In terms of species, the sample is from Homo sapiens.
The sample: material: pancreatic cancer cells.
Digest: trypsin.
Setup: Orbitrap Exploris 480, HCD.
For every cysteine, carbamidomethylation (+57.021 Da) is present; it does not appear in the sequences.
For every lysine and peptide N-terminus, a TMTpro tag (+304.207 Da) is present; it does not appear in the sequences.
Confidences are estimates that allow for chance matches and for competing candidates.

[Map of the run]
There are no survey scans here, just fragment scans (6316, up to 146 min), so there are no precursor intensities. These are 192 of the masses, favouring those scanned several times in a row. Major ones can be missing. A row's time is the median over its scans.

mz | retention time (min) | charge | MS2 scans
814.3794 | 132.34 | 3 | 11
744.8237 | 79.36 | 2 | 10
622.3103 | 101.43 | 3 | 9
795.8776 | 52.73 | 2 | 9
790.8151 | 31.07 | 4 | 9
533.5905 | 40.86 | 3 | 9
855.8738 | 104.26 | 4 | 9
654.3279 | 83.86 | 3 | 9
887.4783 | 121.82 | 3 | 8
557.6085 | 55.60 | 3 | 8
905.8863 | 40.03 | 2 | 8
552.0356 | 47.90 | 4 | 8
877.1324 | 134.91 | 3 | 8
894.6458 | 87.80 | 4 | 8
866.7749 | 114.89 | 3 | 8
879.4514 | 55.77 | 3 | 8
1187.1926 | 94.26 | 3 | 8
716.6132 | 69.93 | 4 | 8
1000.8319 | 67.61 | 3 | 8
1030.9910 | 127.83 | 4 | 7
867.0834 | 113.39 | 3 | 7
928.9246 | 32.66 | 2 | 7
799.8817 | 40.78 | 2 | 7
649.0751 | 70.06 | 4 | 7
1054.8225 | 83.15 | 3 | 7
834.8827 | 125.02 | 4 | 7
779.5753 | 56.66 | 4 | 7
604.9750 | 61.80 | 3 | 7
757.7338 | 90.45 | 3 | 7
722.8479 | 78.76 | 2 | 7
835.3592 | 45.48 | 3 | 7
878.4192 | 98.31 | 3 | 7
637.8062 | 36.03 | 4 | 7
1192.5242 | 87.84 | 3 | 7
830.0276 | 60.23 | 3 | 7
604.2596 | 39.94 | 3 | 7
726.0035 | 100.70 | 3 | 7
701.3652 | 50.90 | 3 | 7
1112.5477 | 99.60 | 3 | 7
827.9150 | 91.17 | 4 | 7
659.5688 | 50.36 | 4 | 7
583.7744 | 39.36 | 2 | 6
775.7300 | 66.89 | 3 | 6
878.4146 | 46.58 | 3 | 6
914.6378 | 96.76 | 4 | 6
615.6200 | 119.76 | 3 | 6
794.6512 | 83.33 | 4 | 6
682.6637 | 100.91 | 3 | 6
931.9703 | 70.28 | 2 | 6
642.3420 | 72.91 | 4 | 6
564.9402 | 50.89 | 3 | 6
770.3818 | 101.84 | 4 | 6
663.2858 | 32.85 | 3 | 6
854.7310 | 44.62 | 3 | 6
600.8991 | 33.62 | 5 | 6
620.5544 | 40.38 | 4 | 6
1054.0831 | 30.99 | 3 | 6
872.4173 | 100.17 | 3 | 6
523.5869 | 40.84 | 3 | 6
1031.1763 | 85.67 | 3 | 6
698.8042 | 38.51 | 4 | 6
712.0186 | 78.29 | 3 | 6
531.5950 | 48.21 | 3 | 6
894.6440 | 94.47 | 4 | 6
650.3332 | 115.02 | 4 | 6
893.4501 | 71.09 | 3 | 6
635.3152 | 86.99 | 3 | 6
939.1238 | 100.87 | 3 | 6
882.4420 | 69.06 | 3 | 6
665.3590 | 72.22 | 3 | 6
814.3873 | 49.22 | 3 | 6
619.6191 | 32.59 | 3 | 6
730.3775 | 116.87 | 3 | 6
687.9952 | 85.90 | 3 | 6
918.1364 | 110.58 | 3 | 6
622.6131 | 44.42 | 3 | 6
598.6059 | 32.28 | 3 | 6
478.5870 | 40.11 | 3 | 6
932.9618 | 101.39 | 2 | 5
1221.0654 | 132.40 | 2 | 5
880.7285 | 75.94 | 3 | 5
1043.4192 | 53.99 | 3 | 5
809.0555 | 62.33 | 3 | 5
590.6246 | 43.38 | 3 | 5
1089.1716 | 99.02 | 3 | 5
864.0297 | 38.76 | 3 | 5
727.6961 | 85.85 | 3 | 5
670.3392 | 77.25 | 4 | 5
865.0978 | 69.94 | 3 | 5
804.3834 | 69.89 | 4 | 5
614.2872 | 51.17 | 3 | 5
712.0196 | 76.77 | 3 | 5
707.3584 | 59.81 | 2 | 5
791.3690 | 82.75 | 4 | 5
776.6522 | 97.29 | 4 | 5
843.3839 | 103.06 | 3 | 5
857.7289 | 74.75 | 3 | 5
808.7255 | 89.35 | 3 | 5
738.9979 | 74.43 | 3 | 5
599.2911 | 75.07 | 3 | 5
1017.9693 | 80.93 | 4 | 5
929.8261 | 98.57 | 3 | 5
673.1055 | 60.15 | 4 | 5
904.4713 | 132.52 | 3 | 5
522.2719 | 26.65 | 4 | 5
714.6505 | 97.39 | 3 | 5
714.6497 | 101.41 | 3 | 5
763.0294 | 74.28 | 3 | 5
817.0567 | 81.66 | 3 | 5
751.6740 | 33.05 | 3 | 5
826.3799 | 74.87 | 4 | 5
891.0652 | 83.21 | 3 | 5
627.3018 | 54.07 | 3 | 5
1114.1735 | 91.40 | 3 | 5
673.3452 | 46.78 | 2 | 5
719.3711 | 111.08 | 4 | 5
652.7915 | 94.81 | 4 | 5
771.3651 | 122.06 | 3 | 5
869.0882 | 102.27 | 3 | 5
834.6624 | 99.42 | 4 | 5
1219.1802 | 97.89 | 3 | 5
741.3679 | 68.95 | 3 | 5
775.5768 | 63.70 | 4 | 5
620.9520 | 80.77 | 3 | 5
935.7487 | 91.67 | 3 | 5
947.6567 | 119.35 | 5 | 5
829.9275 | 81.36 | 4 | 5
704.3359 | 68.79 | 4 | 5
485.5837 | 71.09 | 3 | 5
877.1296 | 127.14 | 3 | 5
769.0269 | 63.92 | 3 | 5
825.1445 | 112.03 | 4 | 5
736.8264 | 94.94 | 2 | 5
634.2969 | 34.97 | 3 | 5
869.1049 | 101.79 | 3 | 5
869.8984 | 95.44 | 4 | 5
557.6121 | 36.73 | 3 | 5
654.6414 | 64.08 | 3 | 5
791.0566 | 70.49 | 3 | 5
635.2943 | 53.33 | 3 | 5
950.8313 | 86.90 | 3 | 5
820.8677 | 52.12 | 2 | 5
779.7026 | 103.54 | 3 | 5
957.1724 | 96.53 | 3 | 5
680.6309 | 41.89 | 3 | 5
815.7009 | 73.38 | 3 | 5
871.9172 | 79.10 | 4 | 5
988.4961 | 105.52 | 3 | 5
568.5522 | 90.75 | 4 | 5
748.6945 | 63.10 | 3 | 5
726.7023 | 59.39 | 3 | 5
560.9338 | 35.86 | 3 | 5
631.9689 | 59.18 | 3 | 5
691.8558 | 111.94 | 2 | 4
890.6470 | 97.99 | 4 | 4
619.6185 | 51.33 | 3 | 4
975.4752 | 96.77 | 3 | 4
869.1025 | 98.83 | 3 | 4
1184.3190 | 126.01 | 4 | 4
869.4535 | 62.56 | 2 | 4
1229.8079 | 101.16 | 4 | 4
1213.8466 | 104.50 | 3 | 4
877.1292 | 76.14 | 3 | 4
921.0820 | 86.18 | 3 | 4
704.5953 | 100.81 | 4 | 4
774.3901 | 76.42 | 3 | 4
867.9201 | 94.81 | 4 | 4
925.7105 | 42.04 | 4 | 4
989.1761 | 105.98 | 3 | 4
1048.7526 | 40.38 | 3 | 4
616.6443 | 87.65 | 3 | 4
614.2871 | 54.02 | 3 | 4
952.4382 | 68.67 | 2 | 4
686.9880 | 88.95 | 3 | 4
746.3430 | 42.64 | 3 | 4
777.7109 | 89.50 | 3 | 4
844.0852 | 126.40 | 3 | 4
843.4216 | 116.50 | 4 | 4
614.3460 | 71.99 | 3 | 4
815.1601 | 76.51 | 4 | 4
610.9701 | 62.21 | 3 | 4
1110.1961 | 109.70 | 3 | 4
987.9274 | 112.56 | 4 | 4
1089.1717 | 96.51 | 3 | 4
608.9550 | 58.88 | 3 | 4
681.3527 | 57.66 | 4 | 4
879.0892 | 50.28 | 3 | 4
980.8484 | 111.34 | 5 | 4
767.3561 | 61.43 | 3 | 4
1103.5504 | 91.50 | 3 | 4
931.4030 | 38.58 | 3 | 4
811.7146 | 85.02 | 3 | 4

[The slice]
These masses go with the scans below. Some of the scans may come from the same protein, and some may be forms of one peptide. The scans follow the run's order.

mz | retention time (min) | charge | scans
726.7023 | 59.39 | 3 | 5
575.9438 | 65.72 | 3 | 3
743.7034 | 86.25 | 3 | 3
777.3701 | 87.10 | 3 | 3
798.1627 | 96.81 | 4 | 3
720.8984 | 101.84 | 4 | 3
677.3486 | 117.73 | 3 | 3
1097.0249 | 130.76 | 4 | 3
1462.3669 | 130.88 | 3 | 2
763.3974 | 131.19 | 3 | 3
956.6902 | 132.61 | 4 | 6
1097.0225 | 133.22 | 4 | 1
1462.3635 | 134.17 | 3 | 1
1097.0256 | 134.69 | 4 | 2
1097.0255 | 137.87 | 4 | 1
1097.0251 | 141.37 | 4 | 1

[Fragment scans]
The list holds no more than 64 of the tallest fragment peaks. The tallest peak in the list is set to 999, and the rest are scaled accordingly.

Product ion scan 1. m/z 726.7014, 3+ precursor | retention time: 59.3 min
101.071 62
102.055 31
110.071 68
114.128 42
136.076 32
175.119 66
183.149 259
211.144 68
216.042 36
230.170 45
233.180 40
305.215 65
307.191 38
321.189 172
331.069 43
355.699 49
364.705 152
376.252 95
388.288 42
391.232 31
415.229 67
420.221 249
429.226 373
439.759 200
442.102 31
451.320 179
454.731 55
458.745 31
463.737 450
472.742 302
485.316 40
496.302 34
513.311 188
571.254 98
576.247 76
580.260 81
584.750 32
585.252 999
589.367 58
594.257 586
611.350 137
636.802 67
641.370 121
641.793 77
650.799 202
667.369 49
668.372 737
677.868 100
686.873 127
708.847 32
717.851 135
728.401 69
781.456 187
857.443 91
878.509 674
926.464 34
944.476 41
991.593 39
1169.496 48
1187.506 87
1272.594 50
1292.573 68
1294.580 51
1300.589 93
Suggested sequence: AHQSESY[Phospho]LPIGCK (confident, 99%)
From: Breast cancer anti-estrogen resistance protein 3 (BCAR3, O75815)
Labelled peaks: 451.32 = y1 | 611.35 = y2 | 668.37 = y3 | 781.46 = y4 | 391.23 = y4(2+) | 878.51 = y5 | 439.76 = y5(2+) | 991.59 = y6 | 496.30 = y6(2+) | 376.25 = b1 | 513.31 = b2 | 641.37 = b3 | 321.19 = b3(2+) | 728.40 = b4 | 364.71 = b4(2+) | 857.44 = b5 | 429.23 = b5(2+) | 944.48 = b6 | 472.74 = b6(2+) | 1187.51 = b7 | 594.26 = b7(2+) | 1300.59 = b8 | 650.80 = b8(2+) | 355.70 = b4-18(2+) | 420.22 = b5-18(2+) | 926.46 = b6-18 | 463.74 = b6-18(2+) | 1169.50 = b7-18 | 585.25 = b7-18(2+) | 641.79 = b8-18(2+) | 485.32 = a2 | 1272.59 = a8 | 183.15 = int LP-28 | 211.14 = int LP | 331.07 = int SY[Phospho] | 101.07 = immonium Q | 102.06 = immonium E | 110.07 = immonium H | 136.08 = immonium Y | 216.04 = immonium Y(ph) | 305.22 = cleaved tag

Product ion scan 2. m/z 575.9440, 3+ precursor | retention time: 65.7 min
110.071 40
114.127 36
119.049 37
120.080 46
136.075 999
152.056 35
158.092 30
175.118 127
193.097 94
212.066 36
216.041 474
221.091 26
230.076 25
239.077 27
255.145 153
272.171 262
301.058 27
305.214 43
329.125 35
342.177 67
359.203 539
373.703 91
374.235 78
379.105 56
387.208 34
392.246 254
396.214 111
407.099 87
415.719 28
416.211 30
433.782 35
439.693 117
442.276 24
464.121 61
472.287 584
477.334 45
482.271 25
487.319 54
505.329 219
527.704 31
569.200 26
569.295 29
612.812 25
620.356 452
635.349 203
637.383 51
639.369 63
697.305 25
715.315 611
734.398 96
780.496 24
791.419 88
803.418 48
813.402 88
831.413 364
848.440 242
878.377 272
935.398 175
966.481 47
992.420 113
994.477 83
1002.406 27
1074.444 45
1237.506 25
Suggested sequence: SLDNGGYY[Phospho]ISPR (probable, 95%)
From: Tyrosine-protein kinase Lyn (LYN, P07948)
Labelled peaks: 175.12 = y1 | 272.17 = y2 | 359.20 = y3 | 472.29 = y4 | 715.32 = y5 | 878.38 = y6 | 439.69 = y6(2+) | 935.40 = y7 | 992.42 = y8 | 392.25 = b1 | 505.33 = b2 | 620.36 = b3 | 734.40 = b4 | 791.42 = b5 | 848.44 = b6 | 158.09 = y1-17 | 255.15 = y2-17 | 342.18 = y3-17 | 697.31 = y5-18 | 487.32 = b2-18 | 831.41 = b6-17 | 994.48 = b7-17 | 1237.51 = b8-17 | 477.33 = a2 | 193.10 = int GY-28 | 221.09 = int GY | 230.08 = int DN | 379.11 = int YY[Phospho]-28 | 407.10 = int YY[Phospho] | 464.12 = int GYY[Phospho] | 136.08 = immonium Y | 216.04 = immonium Y(ph) | 305.21 = cleaved tag

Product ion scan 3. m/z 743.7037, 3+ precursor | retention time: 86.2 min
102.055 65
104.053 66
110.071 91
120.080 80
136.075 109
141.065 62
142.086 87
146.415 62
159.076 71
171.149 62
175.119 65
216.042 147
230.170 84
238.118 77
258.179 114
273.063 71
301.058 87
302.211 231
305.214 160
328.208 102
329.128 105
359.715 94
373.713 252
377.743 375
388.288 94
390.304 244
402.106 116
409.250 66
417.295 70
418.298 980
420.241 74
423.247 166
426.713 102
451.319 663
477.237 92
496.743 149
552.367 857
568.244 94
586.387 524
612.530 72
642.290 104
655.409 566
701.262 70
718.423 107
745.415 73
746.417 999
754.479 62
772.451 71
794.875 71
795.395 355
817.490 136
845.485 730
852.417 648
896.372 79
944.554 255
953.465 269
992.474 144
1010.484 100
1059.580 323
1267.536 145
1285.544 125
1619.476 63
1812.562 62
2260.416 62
Suggested sequence: LPACVVDCGTGY[Phospho]TK (confident, 99%)
From: Actin-related protein 3 (ACTR3, P61158)
Labelled peaks: 451.32 = y1 | 552.37 = y2 | 795.40 = y3 | 852.42 = y4 | 426.71 = y4(2+) | 953.47 = y5 | 477.24 = y5(2+) | 1010.48 = y6 | 1285.54 = y8 | 418.30 = b1 | 586.39 = b3 | 746.42 = b4 | 845.49 = b5 | 944.55 = b6 | 1059.58 = b7 | 992.47 = y6-18 | 496.74 = y6-18(2+) | 1267.54 = y8-18 | 390.30 = a1 | 718.42 = a4 | 817.49 = a5 | 141.07 = int GT-18 | 159.08 = int GT | 273.06 = int GY[Phospho]-28 | 301.06 = int GY[Phospho] | 329.13 = int PAC | 402.11 = int TGY[Phospho] | 642.29 = int PACVVD | 136.08 = immonium Y | 216.04 = immonium Y(ph) | 305.21 = cleaved tag

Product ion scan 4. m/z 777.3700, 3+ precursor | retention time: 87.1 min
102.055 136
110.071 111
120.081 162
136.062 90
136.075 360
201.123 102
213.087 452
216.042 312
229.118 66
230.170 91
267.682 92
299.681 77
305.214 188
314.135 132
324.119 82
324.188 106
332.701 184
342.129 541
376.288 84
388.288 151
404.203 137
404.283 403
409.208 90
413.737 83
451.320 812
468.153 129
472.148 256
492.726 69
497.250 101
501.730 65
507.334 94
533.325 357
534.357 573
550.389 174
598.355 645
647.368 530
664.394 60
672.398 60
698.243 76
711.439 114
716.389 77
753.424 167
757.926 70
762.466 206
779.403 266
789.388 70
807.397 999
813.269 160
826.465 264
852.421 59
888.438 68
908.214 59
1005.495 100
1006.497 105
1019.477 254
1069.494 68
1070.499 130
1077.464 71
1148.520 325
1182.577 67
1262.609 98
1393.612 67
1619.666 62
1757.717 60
Suggested sequence: VENCPDELY[Phospho]DIM[Oxidation]K (confident, 99%)
From: Tyrosine-protein kinase Lyn (LYN, P07948)
Labelled peaks: 451.32 = y1 | 598.36 = y2 | 299.68 = y2(2+) | 711.44 = y3 | 826.47 = y4 | 413.74 = y4(2+) | 1069.49 = y5 | 1182.58 = y6 | 404.28 = b1 | 533.33 = b2 | 647.37 = b3 | 807.40 = b4 | 1019.48 = b6 | 1148.52 = b7 | 1619.67 = b10 | 534.36 = y2-64 | 267.68 = y2-64(2+) | 762.47 = y4-64 | 1005.50 = y5-64 | 789.39 = b4-18 | 376.29 = a1 | 779.40 = a4 | 201.12 = int DI-28 | 213.09 = int PD | 229.12 = int DI | 324.12 = int PDE-18 | 342.13 = int PDE | 472.15 = int LY[Phospho]D | 698.24 = int PDELY[Phospho] | 813.27 = int PDELY[Phospho]D | 102.06 = immonium E | 136.08 = immonium Y | 216.04 = immonium Y(ph) | 305.21 = cleaved tag | 1006.50 = y5-64 M+1

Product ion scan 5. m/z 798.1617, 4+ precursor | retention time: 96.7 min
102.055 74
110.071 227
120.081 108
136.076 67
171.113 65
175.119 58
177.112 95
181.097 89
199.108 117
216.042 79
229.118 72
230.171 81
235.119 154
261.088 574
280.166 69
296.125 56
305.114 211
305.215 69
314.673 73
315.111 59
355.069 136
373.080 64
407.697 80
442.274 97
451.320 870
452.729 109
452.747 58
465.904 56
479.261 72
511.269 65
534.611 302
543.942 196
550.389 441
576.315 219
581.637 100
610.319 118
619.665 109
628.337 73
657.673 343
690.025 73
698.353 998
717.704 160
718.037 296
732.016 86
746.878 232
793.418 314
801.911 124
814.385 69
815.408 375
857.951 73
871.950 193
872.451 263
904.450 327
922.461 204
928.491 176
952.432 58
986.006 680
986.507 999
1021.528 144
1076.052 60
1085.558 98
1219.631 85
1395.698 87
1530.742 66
Suggested sequence: HGETFTFRDPHLLDPTVEY[Phospho]VK (confident, 99%)
From: Breast cancer anti-estrogen resistance protein 3 (BCAR3, O75815)
Labelled peaks: 451.32 = y1 | 550.39 = y2 | 793.42 = y3 | 922.46 = y4 | 1021.53 = y5 | 511.27 = y5(2+) | 1219.63 = y7 | 610.32 = y7(2+) | 442.27 = b1 | 628.34 = b3 | 314.67 = b3(2+) | 1395.70 = b9 | 698.35 = b9(2+) | 465.90 = b9(3+) | 746.88 = b10(2+) | 815.41 = b11(2+) | 543.94 = b11(3+) | 871.95 = b12(2+) | 581.64 = b12(3+) | 928.49 = b13(2+) | 986.01 = b14(2+) | 657.67 = b14(3+) | 690.03 = b15(3+) | 904.45 = y4-18 | 452.73 = y4-18(2+) | 1076.05 = b16-18(2+) | 171.11 = int PT-28 | 181.10 = int PT-18 | 199.11 = int PT | 229.12 = int LD | 235.12 = int PH | 355.07 = int EY[Phospho]-18 | 373.08 = int EY[Phospho] | 479.26 = int HLLD | 576.32 = int PHLLD | 102.06 = immonium E | 110.07 = immonium H | 120.08 = immonium F | 136.08 = immonium Y | 216.04 = immonium Y(ph) | 305.22 = cleaved tag | 872.45 = b12(2+) M+1 | 986.51 = b14(2+) M+1

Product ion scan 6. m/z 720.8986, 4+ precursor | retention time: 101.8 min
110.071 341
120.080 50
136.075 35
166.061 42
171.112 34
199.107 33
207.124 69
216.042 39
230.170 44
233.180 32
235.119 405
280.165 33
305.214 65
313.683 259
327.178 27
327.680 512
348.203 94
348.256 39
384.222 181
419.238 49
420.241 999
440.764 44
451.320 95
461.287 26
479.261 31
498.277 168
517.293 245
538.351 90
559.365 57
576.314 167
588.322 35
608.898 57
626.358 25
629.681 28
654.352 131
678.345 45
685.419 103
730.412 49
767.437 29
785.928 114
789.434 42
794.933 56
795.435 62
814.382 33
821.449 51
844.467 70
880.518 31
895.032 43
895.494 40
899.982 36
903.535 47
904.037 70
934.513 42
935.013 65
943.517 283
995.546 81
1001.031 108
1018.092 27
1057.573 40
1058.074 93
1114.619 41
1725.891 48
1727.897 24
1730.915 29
Suggested sequence: DPHLLDPTVEY[Phospho]VKFSK (confident, 99%)
From: Breast cancer anti-estrogen resistance protein 3 (BCAR3, O75815)
Labelled peaks: 451.32 = y1 | 538.35 = y2 | 685.42 = y3 | 559.37 = y4(2+) | 608.90 = y5(2+) | 730.41 = y6(2+) | 794.93 = y7(2+) | 844.47 = y8(2+) | 943.52 = y10(2+) | 1001.03 = y11(2+) | 1057.57 = y12(2+) | 420.24 = b1 | 517.29 = b2 | 654.35 = b3 | 327.68 = b3(2+) | 767.44 = b4 | 384.22 = b4(2+) | 880.52 = b5 | 440.76 = b5(2+) | 995.55 = b6 | 498.28 = b6(2+) | 785.93 = y7-18(2+) | 934.51 = y10-18(2+) | 935.01 = y10-17(2+) | 588.32 = b8-18(2+) | 626.36 = a3 | 171.11 = int PT-28 | 199.11 = int PT | 207.12 = int PH-28 | 235.12 = int PH | 348.20 = int PHL | 461.29 = int PHLL | 479.26 = int HLLD | 576.31 = int PHLLD | 110.07 = immonium H | 120.08 = immonium F | 136.08 = immonium Y | 216.04 = immonium Y(ph) | 305.21 = cleaved tag | 795.44 = y7(2+) M+1 | 1058.07 = y12(2+) M+1

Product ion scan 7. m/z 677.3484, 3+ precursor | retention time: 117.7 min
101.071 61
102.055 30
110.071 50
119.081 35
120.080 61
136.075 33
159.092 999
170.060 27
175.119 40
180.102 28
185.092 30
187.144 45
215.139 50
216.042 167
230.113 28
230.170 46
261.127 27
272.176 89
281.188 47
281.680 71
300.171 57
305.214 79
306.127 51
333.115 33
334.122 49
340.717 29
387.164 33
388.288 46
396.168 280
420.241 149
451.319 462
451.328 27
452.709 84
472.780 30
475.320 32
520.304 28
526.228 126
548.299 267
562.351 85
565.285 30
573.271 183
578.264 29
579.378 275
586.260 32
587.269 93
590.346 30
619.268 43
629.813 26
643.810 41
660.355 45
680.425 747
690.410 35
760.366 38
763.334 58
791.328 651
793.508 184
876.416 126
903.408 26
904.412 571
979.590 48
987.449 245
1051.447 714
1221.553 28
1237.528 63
Suggested sequence: DQY[Phospho]LM[Oxidation]WLTQK (confident, 99%)
From: Phosphatidylinositol 3-kinase regulatory subunit alpha (PIK3R1, P27986)
Labelled peaks: 451.32 = y1 | 579.38 = y2 | 680.43 = y3 | 340.72 = y3(2+) | 793.51 = y4 | 979.59 = y5 | 420.24 = b1 | 548.30 = b2 | 791.33 = b3 | 904.41 = b4 | 1051.45 = b5 | 1237.53 = b6 | 562.35 = y2-17 | 281.68 = y2-17(2+) | 987.45 = b5-64 | 520.30 = a2 | 763.33 = a3 | 876.42 = a4 | 187.14 = int LT-28 | 215.14 = int LT | 230.11 = int TQ | 261.13 = int LM[Oxidation] | 272.18 = int WL-28 | 300.17 = int WL | 306.13 = int M[Oxidation]W-28 | 334.12 = int M[Oxidation]W | 101.07 = immonium Q | 136.08 = immonium Y | 159.09 = immonium W | 216.04 = immonium Y(ph) | 305.21 = cleaved tag

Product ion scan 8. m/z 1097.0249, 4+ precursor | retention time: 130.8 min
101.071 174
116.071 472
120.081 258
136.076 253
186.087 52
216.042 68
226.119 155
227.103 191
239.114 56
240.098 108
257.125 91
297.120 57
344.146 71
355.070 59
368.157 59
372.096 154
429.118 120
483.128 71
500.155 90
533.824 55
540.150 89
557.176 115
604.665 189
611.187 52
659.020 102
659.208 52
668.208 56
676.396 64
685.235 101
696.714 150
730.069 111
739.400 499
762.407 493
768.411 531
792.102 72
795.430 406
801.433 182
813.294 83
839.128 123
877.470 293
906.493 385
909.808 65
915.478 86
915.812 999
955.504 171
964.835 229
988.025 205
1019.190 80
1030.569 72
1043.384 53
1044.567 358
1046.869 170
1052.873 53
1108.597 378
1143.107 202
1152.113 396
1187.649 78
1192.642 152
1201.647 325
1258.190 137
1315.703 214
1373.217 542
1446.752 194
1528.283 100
Suggested sequence: EKAEERPTFDYLQSVLDDFYTATEGQY[Phospho]QQQP (likely, 80%) / EKAEERPTFDYLQSVLDDFY[Phospho]TATEGQYQQQP (unlikely, 15%)
Localization is not certain.
From: Tyrosine-protein kinase Lyn (LYN, P07948)
Labelled peaks for the first candidate: 116.07 = y1 | 533.82 = b4(2+) | 676.40 = b6(2+) | 906.49 = b10(2+) | 604.67 = b10(3+) | 988.03 = b11(2+) | 659.02 = b11(3+) | 1044.57 = b12(2+) | 696.71 = b12(3+) | 1108.60 = b13(2+) | 739.40 = b13(3+) | 1152.11 = b14(2+) | 768.41 = b14(3+) | 1201.65 = b15(2+) | 801.43 = b15(3+) | 1258.19 = b16(2+) | 839.13 = b16(3+) | 1315.70 = b17(2+) | 877.47 = b17(3+) | 1373.22 = b18(2+) | 915.81 = b18(3+) | 1446.75 = b19(2+) | 964.84 = b19(3+) | 1528.28 = b20(2+) | 1019.19 = b20(3+) | 1052.87 = b21(3+) | 226.12 = y2-18 | 227.10 = y2-17 | 1143.11 = b14-18(2+) | 1192.64 = b15-18(2+) | 186.09 = int GQ | 257.13 = int QQ | 344.15 = int LDD | 372.10 = int QY[Phospho] | 429.12 = int GQY[Phospho] | 500.16 = int QY[Phospho]Q | 557.18 = int GQY[Phospho]Q | 101.07 = immonium Q | 120.08 = immonium F | 136.08 = immonium Y | 216.04 = immonium Y(ph)

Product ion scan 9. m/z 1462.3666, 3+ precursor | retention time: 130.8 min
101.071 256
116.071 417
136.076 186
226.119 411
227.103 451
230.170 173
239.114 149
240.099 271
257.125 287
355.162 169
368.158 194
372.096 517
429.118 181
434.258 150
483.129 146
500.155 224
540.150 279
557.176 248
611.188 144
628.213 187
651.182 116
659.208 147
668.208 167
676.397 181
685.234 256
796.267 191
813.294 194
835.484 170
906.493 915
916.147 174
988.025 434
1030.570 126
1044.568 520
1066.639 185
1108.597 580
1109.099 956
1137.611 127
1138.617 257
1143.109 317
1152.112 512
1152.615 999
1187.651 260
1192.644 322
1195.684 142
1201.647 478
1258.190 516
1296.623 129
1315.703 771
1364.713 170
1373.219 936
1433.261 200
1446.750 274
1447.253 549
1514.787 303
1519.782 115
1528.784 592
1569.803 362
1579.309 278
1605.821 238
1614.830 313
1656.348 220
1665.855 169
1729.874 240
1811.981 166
Suggested sequence: EKAEERPTFDYLQSVLDDFY[Phospho]TATEGQYQQQP (possible, 50%) / EKAEERPTFDYLQSVLDDFYTATEGQY[Phospho]QQQP (unlikely, 35%) / EKAEERPTFDYLQSVLDDFYT[Phospho]ATEGQYQQQP (unlikely, 10%)
Localization is not certain.
From: Tyrosine-protein kinase Lyn (LYN, P07948)
Labelled peaks for the first candidate: 116.07 = y1 | 434.26 = b1 | 1066.64 = b4 | 1195.68 = b5 | 676.40 = b6(2+) | 1811.98 = b10 | 906.49 = b10(2+) | 988.03 = b11(2+) | 1044.57 = b12(2+) | 1108.60 = b13(2+) | 1152.11 = b14(2+) | 1201.65 = b15(2+) | 1258.19 = b16(2+) | 1315.70 = b17(2+) | 1373.22 = b18(2+) | 1446.75 = b19(2+) | 226.12 = y2-18 | 227.10 = y2-17 | 355.16 = y3-17 | 1143.11 = b14-18(2+) | 1192.64 = b15-18(2+) | 1364.71 = b18-17(2+) | 257.13 = int QQ | 101.07 = immonium Q | 136.08 = immonium Y | 1109.10 = b13(2+) M+1 | 1152.62 = b14(2+) M+1 | 1447.25 = b19(2+) M+1

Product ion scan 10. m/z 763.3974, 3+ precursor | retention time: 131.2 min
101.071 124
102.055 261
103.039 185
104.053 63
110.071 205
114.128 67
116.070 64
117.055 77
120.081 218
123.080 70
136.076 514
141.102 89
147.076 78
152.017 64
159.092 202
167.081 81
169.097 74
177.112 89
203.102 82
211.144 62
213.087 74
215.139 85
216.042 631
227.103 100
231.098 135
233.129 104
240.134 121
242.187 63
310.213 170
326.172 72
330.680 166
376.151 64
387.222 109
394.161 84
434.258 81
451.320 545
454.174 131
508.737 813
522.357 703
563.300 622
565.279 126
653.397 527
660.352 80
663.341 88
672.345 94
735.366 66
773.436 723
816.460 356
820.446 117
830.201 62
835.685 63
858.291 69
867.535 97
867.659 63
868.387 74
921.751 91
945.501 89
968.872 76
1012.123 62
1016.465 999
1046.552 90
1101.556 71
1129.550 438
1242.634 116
Suggested sequence: EEPIY[Phospho]IITEYMAK (confident, 99%)
From: Tyrosine-protein kinase Lyn (LYN, P07948)
Labelled peaks: 451.32 = y1 | 522.36 = y2 | 653.40 = y3 | 816.46 = y4 | 945.50 = y5 | 1046.55 = y6 | 434.26 = b1 | 563.30 = b2 | 660.35 = b3 | 773.44 = b4 | 1016.47 = b5 | 1129.55 = b6 | 1242.63 = b7 | 1101.56 = a6 | 203.10 = int TE-28 | 211.14 = int PI | 213.09 = int TE-18 | 215.14 = int IT | 227.10 = int EP | 231.10 = int TE | 376.15 = int TEY-18 | 394.16 = int TEY | 454.17 = int PIY[Phospho] | 102.06 = immonium E | 104.05 = immonium M | 136.08 = immonium Y | 216.04 = immonium Y(ph)

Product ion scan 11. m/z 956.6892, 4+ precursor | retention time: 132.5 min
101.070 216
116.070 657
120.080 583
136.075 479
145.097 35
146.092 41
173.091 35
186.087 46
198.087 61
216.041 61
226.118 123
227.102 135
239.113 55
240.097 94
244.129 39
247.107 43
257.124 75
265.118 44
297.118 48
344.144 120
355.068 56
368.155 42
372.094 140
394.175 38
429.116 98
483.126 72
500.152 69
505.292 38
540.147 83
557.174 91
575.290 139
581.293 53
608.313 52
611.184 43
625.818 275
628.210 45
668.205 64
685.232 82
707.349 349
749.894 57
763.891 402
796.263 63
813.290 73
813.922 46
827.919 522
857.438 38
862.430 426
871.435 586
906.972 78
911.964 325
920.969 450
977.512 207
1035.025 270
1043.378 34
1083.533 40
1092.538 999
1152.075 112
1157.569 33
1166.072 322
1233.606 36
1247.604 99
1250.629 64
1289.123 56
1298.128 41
Suggested sequence: AEERPTFDYLQSVLDDFYTATEGQY[Phospho]QQQP (probable, 95%)
From: Tyrosine-protein kinase Lyn (LYN, P07948)
Labelled peaks: 116.07 = y1 | 244.13 = y2 | 505.29 = b2 | 1250.63 = b8 | 625.82 = b8(2+) | 707.35 = b9(2+) | 763.89 = b10(2+) | 827.92 = b11(2+) | 871.44 = b12(2+) | 920.97 = b13(2+) | 977.51 = b14(2+) | 1035.03 = b15(2+) | 1092.54 = b16(2+) | 1166.07 = b17(2+) | 1247.60 = b18(2+) | 1298.13 = b19(2+) | 226.12 = y2-18 | 227.10 = y2-17 | 1233.61 = b8-17 | 862.43 = b12-18(2+) | 911.96 = b13-18(2+) | 1083.53 = b16-18(2+) | 1157.57 = b17-17(2+) | 1289.12 = b19-18(2+) | 145.10 = int TA-28 | 173.09 = int TA | 186.09 = int GQ | 247.11 = int YT-18 | 257.12 = int QQ | 265.12 = int YT | 344.14 = int LDD | 372.09 = int QY[Phospho] | 429.12 = int GQY[Phospho] | 500.15 = int QY[Phospho]Q | 557.17 = int GQY[Phospho]Q | 628.21 = int QY[Phospho]QQ | 101.07 = immonium Q | 120.08 = immonium F | 136.08 = immonium Y | 216.04 = immonium Y(ph)

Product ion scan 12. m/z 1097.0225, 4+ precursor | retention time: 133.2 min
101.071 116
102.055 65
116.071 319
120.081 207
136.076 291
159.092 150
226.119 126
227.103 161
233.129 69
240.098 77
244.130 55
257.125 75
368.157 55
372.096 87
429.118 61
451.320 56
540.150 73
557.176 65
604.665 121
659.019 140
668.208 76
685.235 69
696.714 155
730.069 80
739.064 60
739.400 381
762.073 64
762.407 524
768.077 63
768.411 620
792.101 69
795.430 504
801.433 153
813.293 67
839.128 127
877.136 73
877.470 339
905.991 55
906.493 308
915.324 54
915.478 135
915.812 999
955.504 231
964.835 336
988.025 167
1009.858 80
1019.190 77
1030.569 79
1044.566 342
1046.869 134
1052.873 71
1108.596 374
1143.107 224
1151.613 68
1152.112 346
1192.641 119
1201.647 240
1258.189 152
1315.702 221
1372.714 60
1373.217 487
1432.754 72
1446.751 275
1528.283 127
Relative to scan 11, this peptide measures about 561.33 Da heavier. The peaks in common include scan 11's y1 and y2. Moved by the same mass, divided by the ion's charge: that scan's b8(2+) to 906.49 (b10(2+) here), b9(2+) to 988.03 (b11(2+) here), b10(2+) to 1044.57 (b12(2+) here), b11(2+) to 1108.60 (b13(2+) here), b12(2+) to 1152.11 (b14(2+) here).
Suggested sequence: EKAEERPTFDYLQSVLDDFYTATEGQY[Phospho]QQQP (likely, 80%) / EKAEERPTFDYLQSVLDDFY[Phospho]TATEGQYQQQP (unlikely, 5%)
Localization is not certain.
From: Tyrosine-protein kinase Lyn (LYN, P07948)
Labelled peaks for the first candidate: 116.07 = y1 | 244.13 = y2 | 906.49 = b10(2+) | 604.67 = b10(3+) | 988.03 = b11(2+) | 659.02 = b11(3+) | 1044.57 = b12(2+) | 696.71 = b12(3+) | 1108.60 = b13(2+) | 739.40 = b13(3+) | 1152.11 = b14(2+) | 768.41 = b14(3+) | 1201.65 = b15(2+) | 801.43 = b15(3+) | 1258.19 = b16(2+) | 839.13 = b16(3+) | 1315.70 = b17(2+) | 877.47 = b17(3+) | 1373.22 = b18(2+) | 915.81 = b18(3+) | 1446.75 = b19(2+) | 964.84 = b19(3+) | 1528.28 = b20(2+) | 1019.19 = b20(3+) | 1052.87 = b21(3+) | 226.12 = y2-18 | 227.10 = y2-17 | 1143.11 = b14-18(2+) | 1192.64 = b15-18(2+) | 257.13 = int QQ | 372.10 = int QY[Phospho] | 429.12 = int GQY[Phospho] | 557.18 = int GQY[Phospho]Q | 101.07 = immonium Q | 102.06 = immonium E | 120.08 = immonium F | 136.08 = immonium Y

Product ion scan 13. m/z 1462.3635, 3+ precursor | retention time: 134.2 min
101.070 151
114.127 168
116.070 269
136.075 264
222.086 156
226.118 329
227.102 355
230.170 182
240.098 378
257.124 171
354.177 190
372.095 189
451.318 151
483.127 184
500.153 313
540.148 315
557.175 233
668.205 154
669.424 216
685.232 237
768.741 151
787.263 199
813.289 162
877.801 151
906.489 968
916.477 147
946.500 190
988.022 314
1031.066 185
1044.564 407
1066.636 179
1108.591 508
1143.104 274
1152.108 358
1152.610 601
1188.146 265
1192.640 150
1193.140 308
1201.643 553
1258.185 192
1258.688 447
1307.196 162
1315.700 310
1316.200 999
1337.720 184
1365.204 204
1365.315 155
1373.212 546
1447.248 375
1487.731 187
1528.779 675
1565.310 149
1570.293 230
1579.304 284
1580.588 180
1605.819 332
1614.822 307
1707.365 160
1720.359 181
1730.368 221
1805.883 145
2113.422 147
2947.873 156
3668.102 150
Suggested sequence: EKAEERPTFDYLQSVLDDFYTATEGQY[Phospho]QQQP (possible, 40%) / EKAEERPTFDYLQSVLDDFY[Phospho]TATEGQYQQQP (unlikely, 30%) / EKAEERPTFDYLQSVLDDFYT[Phospho]ATEGQYQQQP (unlikely, 10%) / EKAEERPTFDYLQSVLDDFYTAT[Phospho]EGQYQQQP (unlikely, 5%)
Localization is not certain.
From: Tyrosine-protein kinase Lyn (LYN, P07948)
Labelled peaks for the first candidate: 116.07 = y1 | 1066.64 = b4 | 906.49 = b10(2+) | 988.02 = b11(2+) | 1044.56 = b12(2+) | 1108.59 = b13(2+) | 1152.11 = b14(2+) | 1201.64 = b15(2+) | 1258.19 = b16(2+) | 1315.70 = b17(2+) | 1373.21 = b18(2+) | 226.12 = y2-18 | 227.10 = y2-17 | 354.18 = y3-18 | 1143.10 = b14-18(2+) | 1192.64 = b15-18(2+) | 1193.14 = b15-17(2+) | 1307.20 = b17-17(2+) | 1570.29 = b21-17(2+) | 1605.82 = b22-17(2+) | 1720.36 = b24-18(2+) | 500.15 = int QY[Phospho]Q | 557.18 = int GQY[Phospho]Q | 101.07 = immonium Q | 136.08 = immonium Y | 1152.61 = b14(2+) M+1 | 1258.69 = b16(2+) M+1

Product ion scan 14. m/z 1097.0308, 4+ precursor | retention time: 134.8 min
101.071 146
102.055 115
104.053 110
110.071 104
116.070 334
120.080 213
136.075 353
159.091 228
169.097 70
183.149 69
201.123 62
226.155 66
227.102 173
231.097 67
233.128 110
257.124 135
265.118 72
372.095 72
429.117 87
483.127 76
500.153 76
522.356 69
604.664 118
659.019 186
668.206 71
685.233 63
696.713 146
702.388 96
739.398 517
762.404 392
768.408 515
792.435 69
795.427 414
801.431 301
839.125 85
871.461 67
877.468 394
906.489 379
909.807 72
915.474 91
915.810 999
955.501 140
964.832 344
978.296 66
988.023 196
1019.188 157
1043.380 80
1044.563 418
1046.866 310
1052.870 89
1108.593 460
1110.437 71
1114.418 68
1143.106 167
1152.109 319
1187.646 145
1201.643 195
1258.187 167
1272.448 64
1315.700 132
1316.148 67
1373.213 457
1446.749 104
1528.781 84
Suggested sequence: EKAEERPTFDYLQSVLDDFYTATEGQY[Phospho]QQQP (possible, 45%) / EKAEERPTFDYLQSVLDDFY[Phospho]TATEGQYQQQP (possible, 40%)
Localization is not certain.
From: Tyrosine-protein kinase Lyn (LYN, P07948)
Labelled peaks for the first candidate: 116.07 = y1 | 906.49 = b10(2+) | 604.66 = b10(3+) | 988.02 = b11(2+) | 659.02 = b11(3+) | 1044.56 = b12(2+) | 696.71 = b12(3+) | 1108.59 = b13(2+) | 739.40 = b13(3+) | 1152.11 = b14(2+) | 768.41 = b14(3+) | 1201.64 = b15(2+) | 801.43 = b15(3+) | 1258.19 = b16(2+) | 839.13 = b16(3+) | 1315.70 = b17(2+) | 877.47 = b17(3+) | 1373.21 = b18(2+) | 915.81 = b18(3+) | 1446.75 = b19(2+) | 964.83 = b19(3+) | 1019.19 = b20(3+) | 1052.87 = b21(3+) | 227.10 = y2-17 | 1143.11 = b14-18(2+) | 231.10 = int TE | 257.12 = int QQ | 265.12 = int YT | 372.10 = int QY[Phospho] | 429.12 = int GQY[Phospho] | 500.15 = int QY[Phospho]Q | 101.07 = immonium Q | 102.06 = immonium E | 120.08 = immonium F | 136.08 = immonium Y

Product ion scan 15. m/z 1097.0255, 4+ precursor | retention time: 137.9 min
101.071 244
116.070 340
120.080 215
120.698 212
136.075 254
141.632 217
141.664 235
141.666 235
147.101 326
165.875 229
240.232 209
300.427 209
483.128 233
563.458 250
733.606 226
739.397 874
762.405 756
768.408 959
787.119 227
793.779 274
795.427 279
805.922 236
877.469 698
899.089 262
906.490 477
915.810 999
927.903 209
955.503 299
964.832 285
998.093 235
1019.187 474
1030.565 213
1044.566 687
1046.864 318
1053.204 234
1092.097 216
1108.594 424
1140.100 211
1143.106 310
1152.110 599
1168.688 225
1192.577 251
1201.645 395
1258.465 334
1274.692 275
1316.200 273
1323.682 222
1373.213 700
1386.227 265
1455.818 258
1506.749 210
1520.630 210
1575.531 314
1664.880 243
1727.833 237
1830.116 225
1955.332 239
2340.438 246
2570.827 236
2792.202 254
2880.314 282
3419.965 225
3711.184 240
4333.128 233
Suggested sequence: EKAEERPTFDYLQSVLDDFYTATEGQY[Phospho]QQQP (possible, 45%) / EKAEERPTFDYLQSVLDDFY[Phospho]TATEGQYQQQP (possible, 40%)
Localization is not certain.
From: Tyrosine-protein kinase Lyn (LYN, P07948)
Labelled peaks for the first candidate: 116.07 = y1 | 906.49 = b10(2+) | 1044.57 = b12(2+) | 1108.59 = b13(2+) | 739.40 = b13(3+) | 1152.11 = b14(2+) | 768.41 = b14(3+) | 1201.65 = b15(2+) | 877.47 = b17(3+) | 1373.21 = b18(2+) | 915.81 = b18(3+) | 964.83 = b19(3+) | 1019.19 = b20(3+) | 1143.11 = b14-18(2+) | 101.07 = immonium Q | 120.08 = immonium F | 136.08 = immonium Y

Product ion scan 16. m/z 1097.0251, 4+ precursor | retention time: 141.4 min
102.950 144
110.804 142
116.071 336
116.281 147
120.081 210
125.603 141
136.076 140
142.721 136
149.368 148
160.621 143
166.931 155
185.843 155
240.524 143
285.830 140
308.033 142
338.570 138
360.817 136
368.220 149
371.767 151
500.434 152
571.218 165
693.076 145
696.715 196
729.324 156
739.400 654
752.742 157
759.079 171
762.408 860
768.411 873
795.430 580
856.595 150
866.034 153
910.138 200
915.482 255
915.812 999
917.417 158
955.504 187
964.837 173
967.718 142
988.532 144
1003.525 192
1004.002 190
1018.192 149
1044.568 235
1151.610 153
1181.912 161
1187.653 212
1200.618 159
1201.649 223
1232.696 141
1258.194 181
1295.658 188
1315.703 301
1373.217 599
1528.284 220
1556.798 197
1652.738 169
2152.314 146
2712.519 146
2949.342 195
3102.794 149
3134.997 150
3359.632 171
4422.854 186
Against scan 11, the neutral mass is about 561.34 Da heavier. Recurring here: scan 11's y1. Moved by the same mass, divided by the ion's charge: that scan's b10(2+) to 1044.57 (b12(2+) here), b13(2+) to 1201.65 (b15(2+) here), b14(2+) to 1258.19 (b16(2+) here), b15(2+) to 1315.70 (b17(2+) here), b16(2+) to 1373.22 (b18(2+) here).
Suggested sequence: EKAEERPTFDYLQSVLDDFYTATEGQY[Phospho]QQQP (likely, 75%) / EKAEERPTFDYLQSVLDDFY[Phospho]TATEGQYQQQP (unlikely, 5%) / EKAEERPTFDYLQSVLDDFYT[Phospho]ATEGQYQQQP (unlikely, 5%)
Localization is not certain.
From: Tyrosine-protein kinase Lyn (LYN, P07948)
Labelled peaks for the first candidate: 116.07 = y1 | 1044.57 = b12(2+) | 696.72 = b12(3+) | 739.40 = b13(3+) | 768.41 = b14(3+) | 1201.65 = b15(2+) | 1258.19 = b16(2+) | 1315.70 = b17(2+) | 1373.22 = b18(2+) | 915.81 = b18(3+) | 964.84 = b19(3+) | 1528.28 = b20(2+) | 120.08 = immonium F | 136.08 = immonium Y

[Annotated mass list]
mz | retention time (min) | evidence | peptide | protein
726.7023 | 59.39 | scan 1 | AHQSESY[Phospho]LPIGCK | BCAR3
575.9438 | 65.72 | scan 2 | SLDNGGYY[Phospho]ISPR | LYN
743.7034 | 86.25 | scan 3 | LPACVVDCGTGY[Phospho]TK | ACTR3
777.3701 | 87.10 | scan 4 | VENCPDELY[Phospho]DIM[Oxidation]K | LYN
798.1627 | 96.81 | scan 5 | HGETFTFRDPHLLDPTVEY[Phospho]VK | BCAR3
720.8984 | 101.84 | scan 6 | DPHLLDPTVEY[Phospho]VKFSK | BCAR3
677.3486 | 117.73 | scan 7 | DQY[Phospho]LM[Oxidation]WLTQK | PIK3R1
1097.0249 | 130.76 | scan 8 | EKAEERPTFDYLQSVLDDFYTATEGQY[Phospho]QQQP (site uncertain) | LYN
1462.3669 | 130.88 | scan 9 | EKAEERPTFDYLQSVLDDFY[Phospho]TATEGQYQQQP (site uncertain) | LYN
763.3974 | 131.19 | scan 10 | EEPIY[Phospho]IITEYMAK | LYN
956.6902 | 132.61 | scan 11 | AEERPTFDYLQSVLDDFYTATEGQY[Phospho]QQQP | LYN
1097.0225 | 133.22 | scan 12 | EKAEERPTFDYLQSVLDDFYTATEGQY[Phospho]QQQP (site uncertain) | LYN
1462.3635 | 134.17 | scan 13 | EKAEERPTFDYLQSVLDDFYTATEGQY[Phospho]QQQP (site uncertain) | LYN
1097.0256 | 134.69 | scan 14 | EKAEERPTFDYLQSVLDDFYTATEGQY[Phospho]QQQP (site uncertain) | LYN
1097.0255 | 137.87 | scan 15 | EKAEERPTFDYLQSVLDDFYTATEGQY[Phospho]QQQP (site uncertain) | LYN
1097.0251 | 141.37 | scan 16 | EKAEERPTFDYLQSVLDDFYTATEGQY[Phospho]QQQP (site uncertain) | LYN

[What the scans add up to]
- Scans 1, 5 and 6: 3 peptides of Breast cancer anti-estrogen resistance protein 3 (BCAR3, O75815). These scans cover residues 99-122 and 335-347 of its 825 residues.
- Scans 2, 4, 8, 9, 10, 11, 12, 13, 14, 15 and 16: 5 peptides of Tyrosine-protein kinase Lyn (LYN, P07948). These scans cover residues 187-198, 312-324, 465-477 and 482-512 of its 512 residues.